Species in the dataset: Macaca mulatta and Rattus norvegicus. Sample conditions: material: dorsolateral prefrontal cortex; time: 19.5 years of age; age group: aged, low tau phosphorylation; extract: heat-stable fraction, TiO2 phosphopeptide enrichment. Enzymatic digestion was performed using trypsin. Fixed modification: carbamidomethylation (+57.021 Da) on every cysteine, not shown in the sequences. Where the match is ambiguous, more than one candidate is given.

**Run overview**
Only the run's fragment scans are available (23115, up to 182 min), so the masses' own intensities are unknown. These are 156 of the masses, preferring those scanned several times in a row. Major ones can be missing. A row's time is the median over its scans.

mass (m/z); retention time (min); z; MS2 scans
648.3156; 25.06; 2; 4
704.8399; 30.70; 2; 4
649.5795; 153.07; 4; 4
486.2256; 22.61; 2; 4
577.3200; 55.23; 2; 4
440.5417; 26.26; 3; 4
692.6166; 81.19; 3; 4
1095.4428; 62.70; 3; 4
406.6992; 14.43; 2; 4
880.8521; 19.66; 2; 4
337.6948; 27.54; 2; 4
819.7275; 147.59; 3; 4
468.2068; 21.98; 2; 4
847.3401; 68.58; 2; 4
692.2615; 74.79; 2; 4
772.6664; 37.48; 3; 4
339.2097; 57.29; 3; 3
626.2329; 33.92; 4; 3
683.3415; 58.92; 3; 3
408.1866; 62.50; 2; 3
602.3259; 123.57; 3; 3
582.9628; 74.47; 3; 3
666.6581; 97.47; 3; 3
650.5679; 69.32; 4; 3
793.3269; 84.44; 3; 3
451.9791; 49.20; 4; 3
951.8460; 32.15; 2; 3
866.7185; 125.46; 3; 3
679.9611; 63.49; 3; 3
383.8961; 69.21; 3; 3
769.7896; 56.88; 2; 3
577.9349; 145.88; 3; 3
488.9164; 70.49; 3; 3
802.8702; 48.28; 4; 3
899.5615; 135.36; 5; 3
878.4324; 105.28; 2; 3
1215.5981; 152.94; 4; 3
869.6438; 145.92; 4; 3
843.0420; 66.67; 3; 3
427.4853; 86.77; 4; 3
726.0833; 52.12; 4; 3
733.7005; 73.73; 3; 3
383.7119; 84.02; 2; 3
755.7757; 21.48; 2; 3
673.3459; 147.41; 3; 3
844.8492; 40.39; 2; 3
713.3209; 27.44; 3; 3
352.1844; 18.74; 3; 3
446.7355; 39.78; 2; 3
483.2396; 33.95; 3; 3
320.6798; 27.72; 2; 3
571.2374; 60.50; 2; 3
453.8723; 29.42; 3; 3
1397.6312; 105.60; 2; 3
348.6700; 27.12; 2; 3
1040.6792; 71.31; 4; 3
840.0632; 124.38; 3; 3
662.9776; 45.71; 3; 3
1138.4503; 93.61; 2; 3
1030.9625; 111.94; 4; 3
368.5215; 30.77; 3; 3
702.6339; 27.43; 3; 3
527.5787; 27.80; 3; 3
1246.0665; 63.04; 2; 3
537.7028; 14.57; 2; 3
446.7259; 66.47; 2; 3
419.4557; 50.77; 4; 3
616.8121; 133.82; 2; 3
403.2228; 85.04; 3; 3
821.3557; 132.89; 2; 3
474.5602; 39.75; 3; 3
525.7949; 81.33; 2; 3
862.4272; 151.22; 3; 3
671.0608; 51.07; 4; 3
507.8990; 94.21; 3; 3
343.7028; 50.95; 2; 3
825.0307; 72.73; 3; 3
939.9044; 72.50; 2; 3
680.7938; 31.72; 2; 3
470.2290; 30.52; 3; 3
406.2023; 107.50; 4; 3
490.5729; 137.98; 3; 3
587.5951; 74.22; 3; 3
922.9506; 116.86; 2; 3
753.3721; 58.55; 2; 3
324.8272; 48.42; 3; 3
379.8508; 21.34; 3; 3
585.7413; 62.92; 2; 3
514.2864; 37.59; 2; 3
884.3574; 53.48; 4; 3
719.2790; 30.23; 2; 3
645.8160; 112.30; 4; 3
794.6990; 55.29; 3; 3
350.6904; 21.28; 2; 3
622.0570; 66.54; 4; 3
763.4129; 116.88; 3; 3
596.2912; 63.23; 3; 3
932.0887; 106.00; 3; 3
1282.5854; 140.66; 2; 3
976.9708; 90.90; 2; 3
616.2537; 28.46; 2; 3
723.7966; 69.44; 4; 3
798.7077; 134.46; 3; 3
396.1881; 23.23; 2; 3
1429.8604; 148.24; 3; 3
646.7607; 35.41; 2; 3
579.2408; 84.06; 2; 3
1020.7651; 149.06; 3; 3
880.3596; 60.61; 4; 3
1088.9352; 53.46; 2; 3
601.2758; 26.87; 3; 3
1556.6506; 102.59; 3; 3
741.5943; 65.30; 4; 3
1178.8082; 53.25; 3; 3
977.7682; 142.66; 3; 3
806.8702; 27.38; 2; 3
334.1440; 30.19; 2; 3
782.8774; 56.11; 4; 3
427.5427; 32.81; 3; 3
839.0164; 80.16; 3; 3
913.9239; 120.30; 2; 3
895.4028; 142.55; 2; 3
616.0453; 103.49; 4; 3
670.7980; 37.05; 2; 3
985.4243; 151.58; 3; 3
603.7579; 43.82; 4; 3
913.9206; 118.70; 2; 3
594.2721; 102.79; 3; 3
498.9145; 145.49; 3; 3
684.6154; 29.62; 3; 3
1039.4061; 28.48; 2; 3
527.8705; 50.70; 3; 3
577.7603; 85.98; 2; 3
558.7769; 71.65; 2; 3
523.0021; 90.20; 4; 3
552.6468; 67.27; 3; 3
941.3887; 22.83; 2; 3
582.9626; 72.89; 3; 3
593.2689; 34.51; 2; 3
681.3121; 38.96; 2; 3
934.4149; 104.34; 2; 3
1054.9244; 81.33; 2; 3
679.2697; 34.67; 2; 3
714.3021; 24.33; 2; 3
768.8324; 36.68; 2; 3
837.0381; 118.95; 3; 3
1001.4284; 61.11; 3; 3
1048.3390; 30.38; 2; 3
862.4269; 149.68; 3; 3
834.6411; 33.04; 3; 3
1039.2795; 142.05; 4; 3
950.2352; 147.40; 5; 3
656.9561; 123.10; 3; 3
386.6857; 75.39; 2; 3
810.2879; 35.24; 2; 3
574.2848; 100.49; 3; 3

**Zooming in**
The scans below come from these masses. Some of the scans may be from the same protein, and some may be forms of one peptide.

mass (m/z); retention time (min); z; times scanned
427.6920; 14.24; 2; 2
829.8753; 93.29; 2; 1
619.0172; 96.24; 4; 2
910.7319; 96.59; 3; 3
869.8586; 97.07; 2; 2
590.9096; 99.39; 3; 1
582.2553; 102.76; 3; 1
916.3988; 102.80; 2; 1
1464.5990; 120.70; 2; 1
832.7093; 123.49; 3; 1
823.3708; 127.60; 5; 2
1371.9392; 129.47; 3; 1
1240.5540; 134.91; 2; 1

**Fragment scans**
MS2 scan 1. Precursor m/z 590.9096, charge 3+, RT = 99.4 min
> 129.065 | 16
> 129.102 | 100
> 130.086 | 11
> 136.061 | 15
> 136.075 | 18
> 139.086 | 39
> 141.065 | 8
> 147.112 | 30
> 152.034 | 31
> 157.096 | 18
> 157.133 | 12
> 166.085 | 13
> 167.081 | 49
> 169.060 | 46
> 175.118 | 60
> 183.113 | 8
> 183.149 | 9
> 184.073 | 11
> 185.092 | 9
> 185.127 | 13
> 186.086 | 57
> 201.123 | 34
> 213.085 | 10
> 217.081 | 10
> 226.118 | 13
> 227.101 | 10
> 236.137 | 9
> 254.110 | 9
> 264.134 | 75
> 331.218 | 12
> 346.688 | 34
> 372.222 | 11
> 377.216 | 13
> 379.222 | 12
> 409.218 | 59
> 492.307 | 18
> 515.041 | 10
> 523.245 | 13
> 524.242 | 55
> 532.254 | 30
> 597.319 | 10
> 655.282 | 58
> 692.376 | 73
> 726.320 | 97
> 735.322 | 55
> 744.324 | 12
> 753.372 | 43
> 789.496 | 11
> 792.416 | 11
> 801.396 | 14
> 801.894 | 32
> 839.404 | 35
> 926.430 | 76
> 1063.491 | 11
Explained peaks: 175.118 (y1) | 409.218 (y3) | 524.242 (y4) | 655.282 (y5) | 726.320 (y6) | 839.404 (y7) | 926.430 (y8) | 1063.491 (y9) | 532.254 (y9 2+) | 186.086 (b2) | 254.110 (y4-NH3 2+) | 523.245 (y9-H2O 2+) | 744.324 (y13-H3PO4 2+) | 169.060 (b2-NH3)
Best candidate: GQES(ph)PEHSLAMDFSR
Confidence: 0.99

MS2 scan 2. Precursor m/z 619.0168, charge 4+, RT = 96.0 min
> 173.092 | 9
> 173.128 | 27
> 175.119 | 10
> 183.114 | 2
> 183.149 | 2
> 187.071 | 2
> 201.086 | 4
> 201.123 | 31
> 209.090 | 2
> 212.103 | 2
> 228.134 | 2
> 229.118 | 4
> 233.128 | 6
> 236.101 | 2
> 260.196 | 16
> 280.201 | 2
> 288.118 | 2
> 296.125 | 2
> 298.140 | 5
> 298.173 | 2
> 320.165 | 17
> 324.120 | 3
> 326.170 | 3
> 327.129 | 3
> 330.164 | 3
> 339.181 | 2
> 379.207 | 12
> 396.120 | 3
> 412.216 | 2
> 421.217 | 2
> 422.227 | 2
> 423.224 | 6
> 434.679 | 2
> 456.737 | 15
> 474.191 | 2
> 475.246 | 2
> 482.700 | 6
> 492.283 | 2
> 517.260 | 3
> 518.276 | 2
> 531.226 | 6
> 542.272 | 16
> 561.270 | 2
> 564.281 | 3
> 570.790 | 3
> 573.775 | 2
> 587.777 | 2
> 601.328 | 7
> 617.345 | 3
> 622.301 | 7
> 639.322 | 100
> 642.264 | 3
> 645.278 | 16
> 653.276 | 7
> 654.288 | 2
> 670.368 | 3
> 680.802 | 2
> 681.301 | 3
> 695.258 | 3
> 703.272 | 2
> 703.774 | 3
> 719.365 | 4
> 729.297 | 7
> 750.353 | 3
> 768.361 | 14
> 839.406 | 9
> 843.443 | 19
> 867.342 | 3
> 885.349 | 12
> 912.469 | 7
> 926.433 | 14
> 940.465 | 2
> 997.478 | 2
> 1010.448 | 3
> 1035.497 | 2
Explained peaks: 175.119 (y1) | 379.207 (y3) | 542.272 (y4) | 639.322 (y5) | 320.165 (y5 2+) | 768.361 (y6) | 839.406 (y7) | 926.433 (y8) | 997.478 (y9) | 173.092 (b2) | 642.264 (b6) | 729.297 (b7) | 703.272 (b13 2+) | 622.301 (y5-NH3) | 750.353 (y6-H2O) | 885.349 (b9-H3PO4) | 654.288 (b13-H3PO4 2+) | 187.071 (DA internal) | 201.086 (AE internal) | 201.123 (ID-CO internal) | 229.118 (ID internal) | 288.118 (SAE internal) | 298.140 (AEP internal) | 326.170 (PID internal) | 423.224 (PPID internal) | 703.774 (b13 2+ isotope)
Best candidate: TAACHTSSS(ph)PPIDAASAEPYGFR
Confidence: 0.75
Not ruled out: TAACHTSS(ph)SPPIDAASAEPYGFR (confidence 0.20)

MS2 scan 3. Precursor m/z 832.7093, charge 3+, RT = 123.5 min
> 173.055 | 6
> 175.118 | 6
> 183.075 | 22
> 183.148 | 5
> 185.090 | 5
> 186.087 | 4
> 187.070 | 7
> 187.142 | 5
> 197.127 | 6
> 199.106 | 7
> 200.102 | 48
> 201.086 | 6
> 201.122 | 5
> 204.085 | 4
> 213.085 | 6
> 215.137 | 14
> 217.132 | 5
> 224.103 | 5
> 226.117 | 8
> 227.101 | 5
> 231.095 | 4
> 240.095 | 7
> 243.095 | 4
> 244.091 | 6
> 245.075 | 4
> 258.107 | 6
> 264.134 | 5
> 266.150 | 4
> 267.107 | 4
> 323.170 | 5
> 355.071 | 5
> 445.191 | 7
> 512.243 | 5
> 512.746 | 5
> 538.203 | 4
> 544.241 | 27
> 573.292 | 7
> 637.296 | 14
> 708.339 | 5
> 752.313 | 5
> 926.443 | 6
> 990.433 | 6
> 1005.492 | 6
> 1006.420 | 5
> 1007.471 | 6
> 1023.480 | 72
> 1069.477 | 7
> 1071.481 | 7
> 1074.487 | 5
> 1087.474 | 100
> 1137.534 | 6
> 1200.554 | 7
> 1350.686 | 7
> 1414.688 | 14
Explained peaks: 175.118 (y1) | 637.296 (y5) | 752.313 (y6) | 445.191 (y7 2+) | 990.433 (y8) | 1087.474 (y9) | 544.241 (y9 2+) | 1200.554 (y10) | 1414.688 (y12) | 200.102 (b2) | 573.292 (y5-CH4SO) | 1023.480 (y9-CH4SO) | 1069.477 (y9-H2O) | 512.243 (y9-CH4SO 2+) | 1350.686 (y12-CH4SO) | 183.075 (b2-NH3) | 187.142 (TL-CO internal) | 197.127 (TL-H2O internal) | 199.106 (PT internal) | 201.122 (VT internal) | 215.137 (TL internal) | 512.746 (y9-CH4SO 2+ isotope)
Best candidate: AQWGS(ph)NMQVTLIPTHDSEVM(ox)R
Confidence: 0.85

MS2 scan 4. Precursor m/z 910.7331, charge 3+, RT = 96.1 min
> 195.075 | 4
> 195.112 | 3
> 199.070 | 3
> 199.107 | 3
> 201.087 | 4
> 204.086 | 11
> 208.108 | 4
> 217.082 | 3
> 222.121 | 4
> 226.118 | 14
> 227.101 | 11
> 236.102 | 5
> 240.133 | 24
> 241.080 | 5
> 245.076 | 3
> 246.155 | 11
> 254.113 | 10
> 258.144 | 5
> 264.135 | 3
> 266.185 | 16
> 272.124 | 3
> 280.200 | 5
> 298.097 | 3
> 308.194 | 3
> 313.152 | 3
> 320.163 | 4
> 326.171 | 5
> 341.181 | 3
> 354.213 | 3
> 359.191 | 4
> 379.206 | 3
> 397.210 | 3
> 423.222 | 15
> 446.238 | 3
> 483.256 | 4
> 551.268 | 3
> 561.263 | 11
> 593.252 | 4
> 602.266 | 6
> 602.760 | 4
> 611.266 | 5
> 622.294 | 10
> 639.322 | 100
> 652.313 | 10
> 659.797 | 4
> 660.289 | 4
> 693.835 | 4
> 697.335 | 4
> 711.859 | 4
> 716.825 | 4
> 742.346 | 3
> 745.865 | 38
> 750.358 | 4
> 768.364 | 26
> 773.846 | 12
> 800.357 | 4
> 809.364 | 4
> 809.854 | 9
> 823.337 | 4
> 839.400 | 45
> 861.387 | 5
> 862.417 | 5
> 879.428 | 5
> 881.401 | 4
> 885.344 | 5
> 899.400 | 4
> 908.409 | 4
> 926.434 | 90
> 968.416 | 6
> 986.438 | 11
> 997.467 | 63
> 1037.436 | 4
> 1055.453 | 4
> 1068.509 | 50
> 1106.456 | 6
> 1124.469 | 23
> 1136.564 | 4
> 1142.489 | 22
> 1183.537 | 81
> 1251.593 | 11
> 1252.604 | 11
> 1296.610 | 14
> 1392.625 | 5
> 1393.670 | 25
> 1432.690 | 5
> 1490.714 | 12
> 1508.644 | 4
Explained peaks: 379.206 (y3) | 639.322 (y5) | 320.163 (y5 2+) | 768.364 (y6) | 839.400 (y7) | 926.434 (y8) | 997.467 (y9) | 1068.509 (y10) | 1183.537 (y11) | 1296.610 (y12) | 1393.670 (y13) | 697.335 (y13 2+) | 1490.714 (y14) | 745.865 (y14 2+) | 258.144 (b2) | 359.191 (b3) | 899.400 (b8) | 986.438 (b9) | 622.294 (y5-NH3) | 750.358 (y6-H2O) | 1106.456 (y20-H2O 2+) | 240.133 (b2-H2O) | 341.181 (b3-H2O) | 483.256 (b5-H2O) | 881.401 (b8-H2O) | 968.416 (b9-H2O) | 1055.453 (b10-H2O) | 1142.489 (b11-H3PO4) | 823.337 (b15-NH3 2+) | 1037.436 (b20-H2O 2+) | 195.112 (PP internal) | 199.107 (EP-CO internal) | 201.087 (AE internal) | 227.101 (EP internal) | 298.097 (CH internal) | 308.194 (PPI internal) | 326.171 (PID internal) | 423.222 (PPID internal)
Best candidate: EKTAACHTSSS(ph)PPIDAASAEPYGFR
Confidence: 0.65
Not ruled out: EKTAACHTSS(ph)SPPIDAASAEPYGFR (confidence 0.25); EKTAACHTS(ph)SSPPIDAASAEPYGFR (confidence 0.05)

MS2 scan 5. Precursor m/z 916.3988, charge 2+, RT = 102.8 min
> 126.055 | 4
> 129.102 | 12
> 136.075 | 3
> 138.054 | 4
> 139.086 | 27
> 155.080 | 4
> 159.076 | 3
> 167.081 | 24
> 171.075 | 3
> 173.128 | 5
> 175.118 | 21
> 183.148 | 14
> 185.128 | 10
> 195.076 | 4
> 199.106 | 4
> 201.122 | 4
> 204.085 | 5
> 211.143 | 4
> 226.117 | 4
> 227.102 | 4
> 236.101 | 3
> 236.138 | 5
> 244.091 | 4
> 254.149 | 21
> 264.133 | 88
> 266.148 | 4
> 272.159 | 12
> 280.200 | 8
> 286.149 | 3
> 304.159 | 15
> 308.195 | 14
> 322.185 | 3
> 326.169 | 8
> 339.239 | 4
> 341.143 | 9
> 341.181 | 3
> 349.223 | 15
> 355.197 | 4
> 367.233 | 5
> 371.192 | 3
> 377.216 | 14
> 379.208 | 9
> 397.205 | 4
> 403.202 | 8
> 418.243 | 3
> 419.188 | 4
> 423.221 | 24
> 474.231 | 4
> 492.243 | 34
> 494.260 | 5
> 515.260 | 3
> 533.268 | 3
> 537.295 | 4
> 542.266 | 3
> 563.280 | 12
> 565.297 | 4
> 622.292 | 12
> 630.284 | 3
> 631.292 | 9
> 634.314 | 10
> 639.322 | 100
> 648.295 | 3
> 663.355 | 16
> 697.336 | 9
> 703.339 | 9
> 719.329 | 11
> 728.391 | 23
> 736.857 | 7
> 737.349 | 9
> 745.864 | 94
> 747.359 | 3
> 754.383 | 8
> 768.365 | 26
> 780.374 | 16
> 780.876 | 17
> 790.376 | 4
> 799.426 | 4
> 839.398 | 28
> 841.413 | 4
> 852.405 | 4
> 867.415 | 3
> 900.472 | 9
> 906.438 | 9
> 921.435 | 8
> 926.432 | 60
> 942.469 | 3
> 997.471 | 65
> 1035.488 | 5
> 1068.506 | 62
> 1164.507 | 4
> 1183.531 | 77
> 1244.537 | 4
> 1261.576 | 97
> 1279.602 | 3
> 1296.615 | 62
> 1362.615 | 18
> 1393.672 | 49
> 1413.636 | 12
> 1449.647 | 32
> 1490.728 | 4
Explained peaks: 175.118 (y1) | 322.185 (y2) | 379.208 (y3) | 542.266 (y4) | 639.322 (y5) | 768.365 (y6) | 839.398 (y7) | 926.432 (y8) | 997.471 (y9) | 1068.506 (y10) | 1183.531 (y11) | 1296.615 (y12) | 1393.672 (y13) | 697.336 (y13 2+) | 1490.728 (y14) | 745.864 (y14 2+) | 622.292 (y5-NH3) | 1279.602 (y12-NH3) | 736.857 (y14-H2O 2+) | 780.374 (y15-H3PO4 2+) | 244.091 (b3-H3PO4) | 341.143 (b4-H3PO4) | 737.349 (b8-H3PO4) | 867.415 (parent-H3PO4 2+) | 159.076 (AS internal) | 183.148 (PI-CO internal) | 199.106 (EP-CO internal) | 211.143 (PI internal) | 227.102 (EP internal) | 308.195 (PPI internal) | 326.169 (PID internal) | 371.192 (IDAA internal) | 397.205 (PIDA internal) | 423.221 (PPID internal) | 494.260 (PPIDA internal) | 565.297 (PPIDAA internal) | 136.075 (Imm-Y) | 780.876 (y15-H3PO4 2+ isotope)
Best candidate: SSS(ph)PPIDAASAEPYGFR
Confidence: 0.90
Not ruled out: S(ph)SSPPIDAASAEPYGFR (confidence 0.05)

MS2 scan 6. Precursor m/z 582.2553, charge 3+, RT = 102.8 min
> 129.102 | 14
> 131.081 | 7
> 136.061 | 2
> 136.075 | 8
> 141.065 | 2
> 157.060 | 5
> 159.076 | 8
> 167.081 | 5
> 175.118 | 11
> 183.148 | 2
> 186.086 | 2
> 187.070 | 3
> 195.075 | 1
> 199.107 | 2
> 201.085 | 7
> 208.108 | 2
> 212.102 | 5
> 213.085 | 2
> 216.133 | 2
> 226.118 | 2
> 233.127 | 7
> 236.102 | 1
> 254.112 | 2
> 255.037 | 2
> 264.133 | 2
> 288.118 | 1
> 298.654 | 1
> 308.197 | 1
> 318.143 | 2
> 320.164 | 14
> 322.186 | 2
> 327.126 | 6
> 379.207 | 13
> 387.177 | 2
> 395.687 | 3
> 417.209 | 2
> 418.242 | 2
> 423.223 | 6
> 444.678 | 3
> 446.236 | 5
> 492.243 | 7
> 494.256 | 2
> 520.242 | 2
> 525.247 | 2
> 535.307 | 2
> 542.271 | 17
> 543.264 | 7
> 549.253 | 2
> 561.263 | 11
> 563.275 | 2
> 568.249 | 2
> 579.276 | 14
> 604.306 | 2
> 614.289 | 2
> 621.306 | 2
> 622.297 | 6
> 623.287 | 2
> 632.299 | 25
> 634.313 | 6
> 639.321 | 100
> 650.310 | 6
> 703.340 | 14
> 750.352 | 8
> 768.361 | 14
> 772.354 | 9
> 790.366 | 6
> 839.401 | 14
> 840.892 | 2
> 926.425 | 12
Against scan 5, the neutral mass is about 87.04 Da lighter. The peaks in common include that scan's y1, y2, y3, y4, y5, y6, y7 and y8.
Explained peaks: 175.118 (y1) | 322.186 (y2) | 379.207 (y3) | 542.271 (y4) | 639.321 (y5) | 320.164 (y5 2+) | 768.361 (y6) | 839.401 (y7) | 926.425 (y8) | 255.037 (b2) | 525.247 (y4-NH3) | 622.297 (y5-NH3) | 750.352 (y6-H2O) | 157.060 (b2-H3PO4) | 254.112 (b3-H3PO4) | 579.276 (b6-H3PO4) | 650.310 (b7-H3PO4) | 131.081 (AS-CO internal) | 141.065 (AS-H2O internal) | 159.076 (AS internal) | 187.070 (DA internal) | 201.085 (AE internal) | 288.118 (SAE internal) | 308.197 (PPI internal) | 318.143 (PYG internal) | 423.223 (PPID internal) | 494.256 (PPIDA internal) | 136.075 (Imm-Y)
Best candidate: SS(ph)PPIDAASAEPYGFR
Confidence: 0.85
Not ruled out: S(ph)SPPIDAASAEPYGFR (confidence 0.15)

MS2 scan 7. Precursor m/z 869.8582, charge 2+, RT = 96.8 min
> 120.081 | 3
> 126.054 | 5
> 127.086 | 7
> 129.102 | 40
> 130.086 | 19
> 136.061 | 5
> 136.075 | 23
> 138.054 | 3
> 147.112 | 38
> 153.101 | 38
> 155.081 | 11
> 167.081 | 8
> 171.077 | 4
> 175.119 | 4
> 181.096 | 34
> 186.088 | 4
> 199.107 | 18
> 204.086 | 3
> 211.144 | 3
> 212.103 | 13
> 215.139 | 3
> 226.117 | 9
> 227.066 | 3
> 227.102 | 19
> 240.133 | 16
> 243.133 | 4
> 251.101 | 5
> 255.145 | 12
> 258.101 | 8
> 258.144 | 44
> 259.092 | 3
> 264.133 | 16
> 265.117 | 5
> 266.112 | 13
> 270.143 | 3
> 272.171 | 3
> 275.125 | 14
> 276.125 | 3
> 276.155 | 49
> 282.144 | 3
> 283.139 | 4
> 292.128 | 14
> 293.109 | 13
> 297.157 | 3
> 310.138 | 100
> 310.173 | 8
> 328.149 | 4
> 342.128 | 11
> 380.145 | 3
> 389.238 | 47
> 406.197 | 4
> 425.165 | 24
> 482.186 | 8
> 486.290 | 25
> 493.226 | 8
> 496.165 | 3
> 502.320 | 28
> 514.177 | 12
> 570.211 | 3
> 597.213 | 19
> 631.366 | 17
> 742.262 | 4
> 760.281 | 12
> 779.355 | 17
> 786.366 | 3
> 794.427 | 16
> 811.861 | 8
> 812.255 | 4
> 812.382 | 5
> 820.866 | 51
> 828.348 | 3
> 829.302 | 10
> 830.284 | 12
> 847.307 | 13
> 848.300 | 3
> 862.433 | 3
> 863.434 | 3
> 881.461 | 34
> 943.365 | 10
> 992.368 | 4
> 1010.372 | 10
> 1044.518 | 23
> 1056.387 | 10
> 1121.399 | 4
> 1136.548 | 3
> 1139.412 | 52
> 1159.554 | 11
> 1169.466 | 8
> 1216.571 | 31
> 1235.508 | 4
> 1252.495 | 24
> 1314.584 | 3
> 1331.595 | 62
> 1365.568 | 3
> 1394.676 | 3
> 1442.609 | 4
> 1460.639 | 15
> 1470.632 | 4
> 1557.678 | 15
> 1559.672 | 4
Explained peaks: 147.112 (y1) | 276.155 (y2) | 389.238 (y3) | 502.320 (y4) | 631.366 (y5) | 794.427 (y6) | 881.461 (y7) | 1044.518 (y8) | 1159.554 (y9) | 1216.571 (y10) | 1331.595 (y11) | 1460.639 (y12) | 1557.678 (y13) | 779.355 (y13 2+) | 129.102 (y1-H2O) | 130.086 (y1-NH3) | 258.144 (y2-H2O) | 1314.584 (y11-NH3) | 181.096 (b2-H3PO4) | 310.138 (b3-H3PO4) | 425.165 (b4-H3PO4) | 482.186 (b5-H3PO4) | 597.213 (b6-H3PO4) | 760.281 (b7-H3PO4) | 847.307 (b8-H3PO4) | 1010.372 (b9-H3PO4) | 1139.412 (b10-H3PO4) | 1252.495 (b11-H3PO4) | 1365.568 (b12-H3PO4) | 820.866 (parent-H3PO4 2+) | 199.107 (PE-CO internal) | 215.139 (EI-CO internal) | 227.102 (PE internal) | 243.133 (EI internal) | 251.101 (YS internal) | 342.128 (PED internal) | 380.145 (SYE internal) | 406.197 (YEI internal) | 493.226 (SYEI internal) | 514.177 (PEDGD internal) | 136.075 (Imm-Y)
Best candidate: T(ph)PEDGDYSYEIIEK
Confidence: 0.99

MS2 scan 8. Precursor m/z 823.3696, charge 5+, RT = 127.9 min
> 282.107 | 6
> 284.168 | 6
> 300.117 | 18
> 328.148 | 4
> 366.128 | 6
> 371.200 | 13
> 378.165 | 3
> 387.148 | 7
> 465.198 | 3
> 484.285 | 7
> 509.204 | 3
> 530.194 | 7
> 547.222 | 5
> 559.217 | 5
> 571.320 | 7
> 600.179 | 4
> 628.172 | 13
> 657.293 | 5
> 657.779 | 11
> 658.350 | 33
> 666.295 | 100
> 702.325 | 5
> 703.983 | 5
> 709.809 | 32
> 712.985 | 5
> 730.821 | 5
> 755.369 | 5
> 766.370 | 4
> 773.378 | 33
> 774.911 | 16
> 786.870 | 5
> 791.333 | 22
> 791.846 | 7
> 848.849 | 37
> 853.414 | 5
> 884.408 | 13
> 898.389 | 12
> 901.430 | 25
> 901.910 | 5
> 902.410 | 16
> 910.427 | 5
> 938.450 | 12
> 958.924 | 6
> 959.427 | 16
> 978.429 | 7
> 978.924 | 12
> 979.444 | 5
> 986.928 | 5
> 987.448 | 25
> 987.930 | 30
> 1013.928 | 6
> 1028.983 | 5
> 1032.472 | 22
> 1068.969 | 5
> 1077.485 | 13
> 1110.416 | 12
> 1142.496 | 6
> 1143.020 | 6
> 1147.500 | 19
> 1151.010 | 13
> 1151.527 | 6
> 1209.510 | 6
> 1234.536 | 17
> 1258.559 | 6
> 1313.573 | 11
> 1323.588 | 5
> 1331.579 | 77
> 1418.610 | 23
Explained peaks: 284.168 (y2) | 371.200 (y3) | 484.285 (y4) | 571.320 (y5) | 658.350 (y6) | 773.378 (y7) | 901.430 (y8) | 1032.472 (y9) | 1147.500 (y10) | 1234.536 (y11) | 1331.579 (y12) | 666.295 (y12 2+) | 1418.610 (y13) | 709.809 (y13 2+) | 791.333 (y14 2+) | 848.849 (y15 2+) | 898.389 (y16 2+) | 910.427 (b17 2+) | 755.369 (y7-H2O) | 884.408 (y8-NH3) | 1313.573 (y12-H2O) | 657.293 (y12-H2O 2+) | 657.779 (y12-NH3 2+) | 547.222 (b5-H3PO4) | 628.172 (b5-NH3) | 1110.416 (b11-NH3) | 786.870 (b15-NH3 2+) | 901.910 (b17-NH3 2+) | 958.924 (b18-NH3 2+) | 986.928 (b19-H2O 2+) | 987.448 (b19-NH3 2+) | 1151.010 (b22-NH3 2+) | 282.107 (PSD-H2O internal) | 300.117 (PSD internal) | 328.148 (PTE internal) | 366.128 (DYS internal) | 378.165 (VDY internal) | 387.148 (SPSD internal) | 465.198 (VDYS internal) | 559.217 (PSDMQ internal)
Best candidate: QS(ph)PDHPTVGAGVLHITENGPTEVDYSPSDMQDSSLSHK
Confidence: 0.90

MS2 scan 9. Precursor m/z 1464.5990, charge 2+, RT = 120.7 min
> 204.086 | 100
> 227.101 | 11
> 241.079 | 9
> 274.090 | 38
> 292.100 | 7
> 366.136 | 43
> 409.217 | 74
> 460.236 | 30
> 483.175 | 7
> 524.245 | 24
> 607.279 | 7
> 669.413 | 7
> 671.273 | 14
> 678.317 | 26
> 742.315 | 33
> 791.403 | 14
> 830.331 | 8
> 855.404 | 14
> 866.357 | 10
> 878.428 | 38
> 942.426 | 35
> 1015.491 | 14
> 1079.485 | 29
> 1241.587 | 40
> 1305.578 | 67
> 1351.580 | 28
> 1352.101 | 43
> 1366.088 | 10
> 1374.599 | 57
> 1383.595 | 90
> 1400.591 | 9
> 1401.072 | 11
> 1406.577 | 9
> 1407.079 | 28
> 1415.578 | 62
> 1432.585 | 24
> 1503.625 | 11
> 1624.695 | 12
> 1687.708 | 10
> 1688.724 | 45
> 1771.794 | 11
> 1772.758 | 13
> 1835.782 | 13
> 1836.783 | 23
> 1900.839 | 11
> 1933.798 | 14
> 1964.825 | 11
Explained peaks: 409.217 (y3) | 524.245 (y4) | 671.273 (y5) | 742.315 (y6) | 855.404 (y7) | 942.426 (y8) | 1079.485 (y9) | 1305.578 (y11) | 1933.798 (y16) | 866.357 (b8) | 607.279 (y5-CH4SO) | 678.317 (y6-CH4SO) | 791.403 (y7-CH4SO) | 878.428 (y8-CH4SO) | 1015.491 (y9-CH4SO) | 1241.587 (y11-CH4SO) | 1374.599 (y12-H3PO4) | 1503.625 (y13-H3PO4) | 1688.724 (y15-H3PO4) | 1835.782 (y16-H3PO4) | 1964.825 (y17-H3PO4) | 1415.578 (parent-H3PO4 2+) | 1432.585 (parent-CH4SO 2+) | 227.101 (PE internal) | 1836.783 (y16-H3PO4 isotope)
Best candidate: SEQSSM(ox)SIEFGQES(ph)PEHSLAM(ox)DFSR
Confidence: 0.90

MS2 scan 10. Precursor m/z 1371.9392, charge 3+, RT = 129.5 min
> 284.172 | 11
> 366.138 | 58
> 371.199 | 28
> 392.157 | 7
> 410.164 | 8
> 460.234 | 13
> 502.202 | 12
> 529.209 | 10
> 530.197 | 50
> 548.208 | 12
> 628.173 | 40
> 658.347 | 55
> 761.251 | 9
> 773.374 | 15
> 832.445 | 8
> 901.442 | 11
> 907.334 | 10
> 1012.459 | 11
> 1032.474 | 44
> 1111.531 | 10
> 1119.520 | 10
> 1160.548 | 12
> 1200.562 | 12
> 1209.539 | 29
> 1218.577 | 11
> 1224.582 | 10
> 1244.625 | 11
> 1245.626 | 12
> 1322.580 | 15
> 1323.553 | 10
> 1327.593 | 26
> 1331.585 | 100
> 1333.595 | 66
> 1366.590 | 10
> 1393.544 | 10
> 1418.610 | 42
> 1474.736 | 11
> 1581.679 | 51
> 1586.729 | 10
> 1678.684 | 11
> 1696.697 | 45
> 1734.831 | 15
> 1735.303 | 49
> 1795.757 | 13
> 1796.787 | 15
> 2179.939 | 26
Compared with scan 8, the neutral mass is about 0.98 Da heavier. Recurring here: that scan's y2, y3, y6, y7, y8, y9, y12 and y13.
Explained peaks: 284.172 (y2) | 371.199 (y3) | 658.347 (y6) | 773.374 (y7) | 901.442 (y8) | 1032.474 (y9) | 1331.585 (y12) | 1418.610 (y13) | 1581.679 (y14) | 1696.697 (y15) | 1795.757 (y16) | 2179.939 (y20) | 1586.729 (y30 2+) | 1735.303 (y33 2+) | 1209.539 (b23 2+) | 1678.684 (y15-H2O) | 410.164 (b4-H3PO4) | 628.173 (b5-NH3) | 1322.580 (b13-NH3) | 1160.548 (b23-H3PO4 2+) | 1200.562 (b23-H2O 2+)
Best candidate: QS(ph)PDHPTVGAGVLHITEN(deam)GPTEVDYSPSDMQDSSLSHK
Confidence: 0.85

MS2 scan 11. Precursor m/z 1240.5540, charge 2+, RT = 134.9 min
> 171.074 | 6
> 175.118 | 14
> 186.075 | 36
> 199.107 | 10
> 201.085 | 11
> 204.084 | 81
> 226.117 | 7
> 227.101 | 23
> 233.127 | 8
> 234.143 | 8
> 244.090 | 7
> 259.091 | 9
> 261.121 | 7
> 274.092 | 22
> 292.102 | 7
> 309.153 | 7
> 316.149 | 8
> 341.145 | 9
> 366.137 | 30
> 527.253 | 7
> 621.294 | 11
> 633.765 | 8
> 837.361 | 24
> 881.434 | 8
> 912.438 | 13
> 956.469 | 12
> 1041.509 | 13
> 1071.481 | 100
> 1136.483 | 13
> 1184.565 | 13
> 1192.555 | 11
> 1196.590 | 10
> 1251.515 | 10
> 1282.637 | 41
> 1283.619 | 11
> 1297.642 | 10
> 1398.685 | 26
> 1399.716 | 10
Against scan 3, this peptide measures about 16.01 Da lighter. Recurring here: scan 3's y1. Moved by the same mass: scan 3's y5 to 621.294, y9 to 1071.481, y10 to 1184.565, y12 to 1398.685.
Explained peaks: 175.118 (y1) | 621.294 (y5) | 1071.481 (y9) | 1184.565 (y10) | 1297.642 (y11) | 1398.685 (y12) | 316.149 (SEV internal)
Best candidate: AQWGS(ph)NMQVTLIPTHDSEVMR
Confidence: 0.85

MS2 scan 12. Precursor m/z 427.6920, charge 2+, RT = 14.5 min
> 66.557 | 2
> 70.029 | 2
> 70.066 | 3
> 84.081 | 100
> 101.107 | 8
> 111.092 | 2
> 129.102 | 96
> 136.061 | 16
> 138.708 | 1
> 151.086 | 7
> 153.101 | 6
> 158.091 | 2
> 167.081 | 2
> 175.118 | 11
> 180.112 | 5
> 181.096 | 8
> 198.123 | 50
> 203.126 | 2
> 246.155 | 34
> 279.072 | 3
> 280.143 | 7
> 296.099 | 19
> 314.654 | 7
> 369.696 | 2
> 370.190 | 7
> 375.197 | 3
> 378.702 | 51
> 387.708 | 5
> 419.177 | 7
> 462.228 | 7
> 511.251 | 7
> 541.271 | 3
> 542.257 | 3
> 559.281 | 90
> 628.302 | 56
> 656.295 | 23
Explained peaks: 175.118 (y1) | 246.155 (y2) | 375.197 (y3) | 462.228 (y4) | 559.281 (y5) | 280.143 (y5 2+) | 296.099 (b2) | 158.091 (y1-NH3) | 541.271 (y5-H2O) | 542.257 (y5-NH3) | 628.302 (y6-H3PO4) | 314.654 (y6-H3PO4 2+) | 198.123 (b2-H3PO4) | 279.072 (b2-NH3) | 511.251 (b5-H3PO4) | 101.107 (a1) | 378.702 (parent-H3PO4 2+) | 419.177 (parent-NH3 2+) | 70.066 (Imm-P) | 84.081 (Imm-K-NH3)
Best candidate: KS(ph)PSEAR
Confidence: 0.99

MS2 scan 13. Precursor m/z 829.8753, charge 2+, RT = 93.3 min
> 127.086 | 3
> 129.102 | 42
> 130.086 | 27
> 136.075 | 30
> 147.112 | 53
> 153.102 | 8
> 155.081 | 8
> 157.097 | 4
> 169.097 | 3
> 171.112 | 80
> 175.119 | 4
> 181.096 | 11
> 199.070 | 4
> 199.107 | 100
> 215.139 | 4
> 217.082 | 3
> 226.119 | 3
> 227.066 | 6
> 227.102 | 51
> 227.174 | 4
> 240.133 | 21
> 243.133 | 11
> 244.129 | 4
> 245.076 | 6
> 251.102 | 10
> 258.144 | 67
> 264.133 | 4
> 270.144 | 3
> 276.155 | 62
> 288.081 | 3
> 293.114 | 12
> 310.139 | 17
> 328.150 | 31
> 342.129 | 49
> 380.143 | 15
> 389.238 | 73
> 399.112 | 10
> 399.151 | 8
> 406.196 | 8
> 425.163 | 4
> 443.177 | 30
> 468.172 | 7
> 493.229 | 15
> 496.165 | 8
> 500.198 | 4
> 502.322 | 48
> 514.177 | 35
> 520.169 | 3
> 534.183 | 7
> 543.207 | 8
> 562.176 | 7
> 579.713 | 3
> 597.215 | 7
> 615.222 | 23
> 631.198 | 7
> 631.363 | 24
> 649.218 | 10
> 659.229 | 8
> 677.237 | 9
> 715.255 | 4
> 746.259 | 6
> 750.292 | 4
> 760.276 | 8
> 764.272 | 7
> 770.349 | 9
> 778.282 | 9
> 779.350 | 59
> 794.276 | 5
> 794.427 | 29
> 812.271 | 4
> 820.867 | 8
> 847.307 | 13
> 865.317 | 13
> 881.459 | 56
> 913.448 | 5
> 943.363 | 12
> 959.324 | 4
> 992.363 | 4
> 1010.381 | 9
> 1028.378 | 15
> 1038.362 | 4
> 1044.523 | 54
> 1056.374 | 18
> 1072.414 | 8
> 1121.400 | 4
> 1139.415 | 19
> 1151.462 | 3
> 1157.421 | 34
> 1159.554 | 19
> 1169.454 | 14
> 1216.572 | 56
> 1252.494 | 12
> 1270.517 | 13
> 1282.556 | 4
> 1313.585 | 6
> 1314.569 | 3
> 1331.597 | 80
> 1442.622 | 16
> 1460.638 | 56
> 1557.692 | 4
Compared with scan 7, the neutral mass is about 79.97 Da lighter. Recurring here: scan 7's y7, y8, y9, y10, y11, y12, y13 and y13 2+.
Explained peaks: 147.112 (y1) | 276.155 (y2) | 389.238 (y3) | 502.322 (y4) | 631.363 (y5) | 794.427 (y6) | 881.459 (y7) | 1044.523 (y8) | 1159.554 (y9) | 1216.572 (y10) | 1331.597 (y11) | 1460.638 (y12) | 1557.692 (y13) | 779.350 (y13 2+) | 199.107 (b2) | 328.150 (b3) | 443.177 (b4) | 500.198 (b5) | 615.222 (b6) | 778.282 (b7) | 865.317 (b8) | 1028.378 (b9) | 1157.421 (b10) | 1270.517 (b11) | 129.102 (y1-H2O) | 130.086 (y1-NH3) | 258.144 (y2-H2O) | 1313.585 (y11-H2O) | 1314.569 (y11-NH3) | 1442.622 (y12-H2O) | 770.349 (y13-H2O 2+) | 181.096 (b2-H2O) | 310.139 (b3-H2O) | 425.163 (b4-H2O) | 597.215 (b6-H2O) | 760.276 (b7-H2O) | 847.307 (b8-H2O) | 1139.415 (b10-H2O) | 1252.494 (b11-H2O) | 171.112 (a2) | 750.292 (a7) | 820.867 (parent-H2O 2+) | 215.139 (EI-CO internal) | 217.082 (ED-CO internal) | 227.066 (ED-H2O internal) | 227.102 (PE internal) | 227.174 (II internal) | 243.133 (EI internal) | 245.076 (ED internal) | 251.102 (YS internal) | 288.081 (DGD internal) | 293.114 (YE internal) | 342.129 (PED internal) | 380.143 (SYE internal) | 399.151 (PEDG internal) | 406.196 (YEI internal) | 493.229 (SYEI internal) | 514.177 (PEDGD internal) | 543.207 (YSYE internal) | 677.237 (PEDGDY internal) | 136.075 (Imm-Y)
Best candidate: TPEDGDYSYEIIEK
Confidence: 0.99

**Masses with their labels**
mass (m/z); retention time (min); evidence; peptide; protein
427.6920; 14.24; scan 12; KS(ph)PSEAR; Microtubule-associated protein 1B (G7MU92)
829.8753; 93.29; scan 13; TPEDGDYSYEIIEK; Microtubule-associated protein 1B (G7MU92)
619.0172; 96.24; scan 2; TAACHTSSS(ph)PPIDAASAEPYGFR (site uncertain); Microtubule-associated protein 1B (G7MU92)
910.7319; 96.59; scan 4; EKTAACHTSSS(ph)PPIDAASAEPYGFR (site uncertain); Microtubule-associated protein 1B (G7MU92)
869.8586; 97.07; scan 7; T(ph)PEDGDYSYEIIEK; Microtubule-associated protein 1B (G7MU92)
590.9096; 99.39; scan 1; GQES(ph)PEHSLAMDFSR; Microtubule-associated protein 1B (G7MU92)
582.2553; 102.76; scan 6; SS(ph)PPIDAASAEPYGFR (site uncertain); Microtubule-associated protein 1B (G7MU92)
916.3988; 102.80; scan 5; SSS(ph)PPIDAASAEPYGFR (site uncertain); Microtubule-associated protein 1B (G7MU92)
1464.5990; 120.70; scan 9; SEQSSM(ox)SIEFGQES(ph)PEHSLAM(ox)DFSR; Microtubule-associated protein 1B (G7MU92)
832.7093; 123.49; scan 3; AQWGS(ph)NMQVTLIPTHDSEVM(ox)R; Microtubule-associated protein 1B (G7MU92)
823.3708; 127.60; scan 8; QS(ph)PDHPTVGAGVLHITENGPTEVDYSPSDMQDSSLSHK; Microtubule-associated protein 1B (G7MU92)
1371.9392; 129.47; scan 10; QS(ph)PDHPTVGAGVLHITEN(deam)GPTEVDYSPSDMQDSSLSHK; Microtubule-associated protein 1B (G7MU92)
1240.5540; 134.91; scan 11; AQWGS(ph)NMQVTLIPTHDSEVMR; Microtubule-associated protein 1B (G7MU92)

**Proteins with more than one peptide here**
- Scans 1, 2, 3, 4, 5, 6, 7, 8, 9, 10, 11, 12 and 13: 10 peptides of Microtubule-associated protein 1B (EGK_16567, G7MU92). These scans cover residues 1640-1702, 1809-1833, 1932-1945, 2071-2077 and 2410-2430 of its 2468 residues.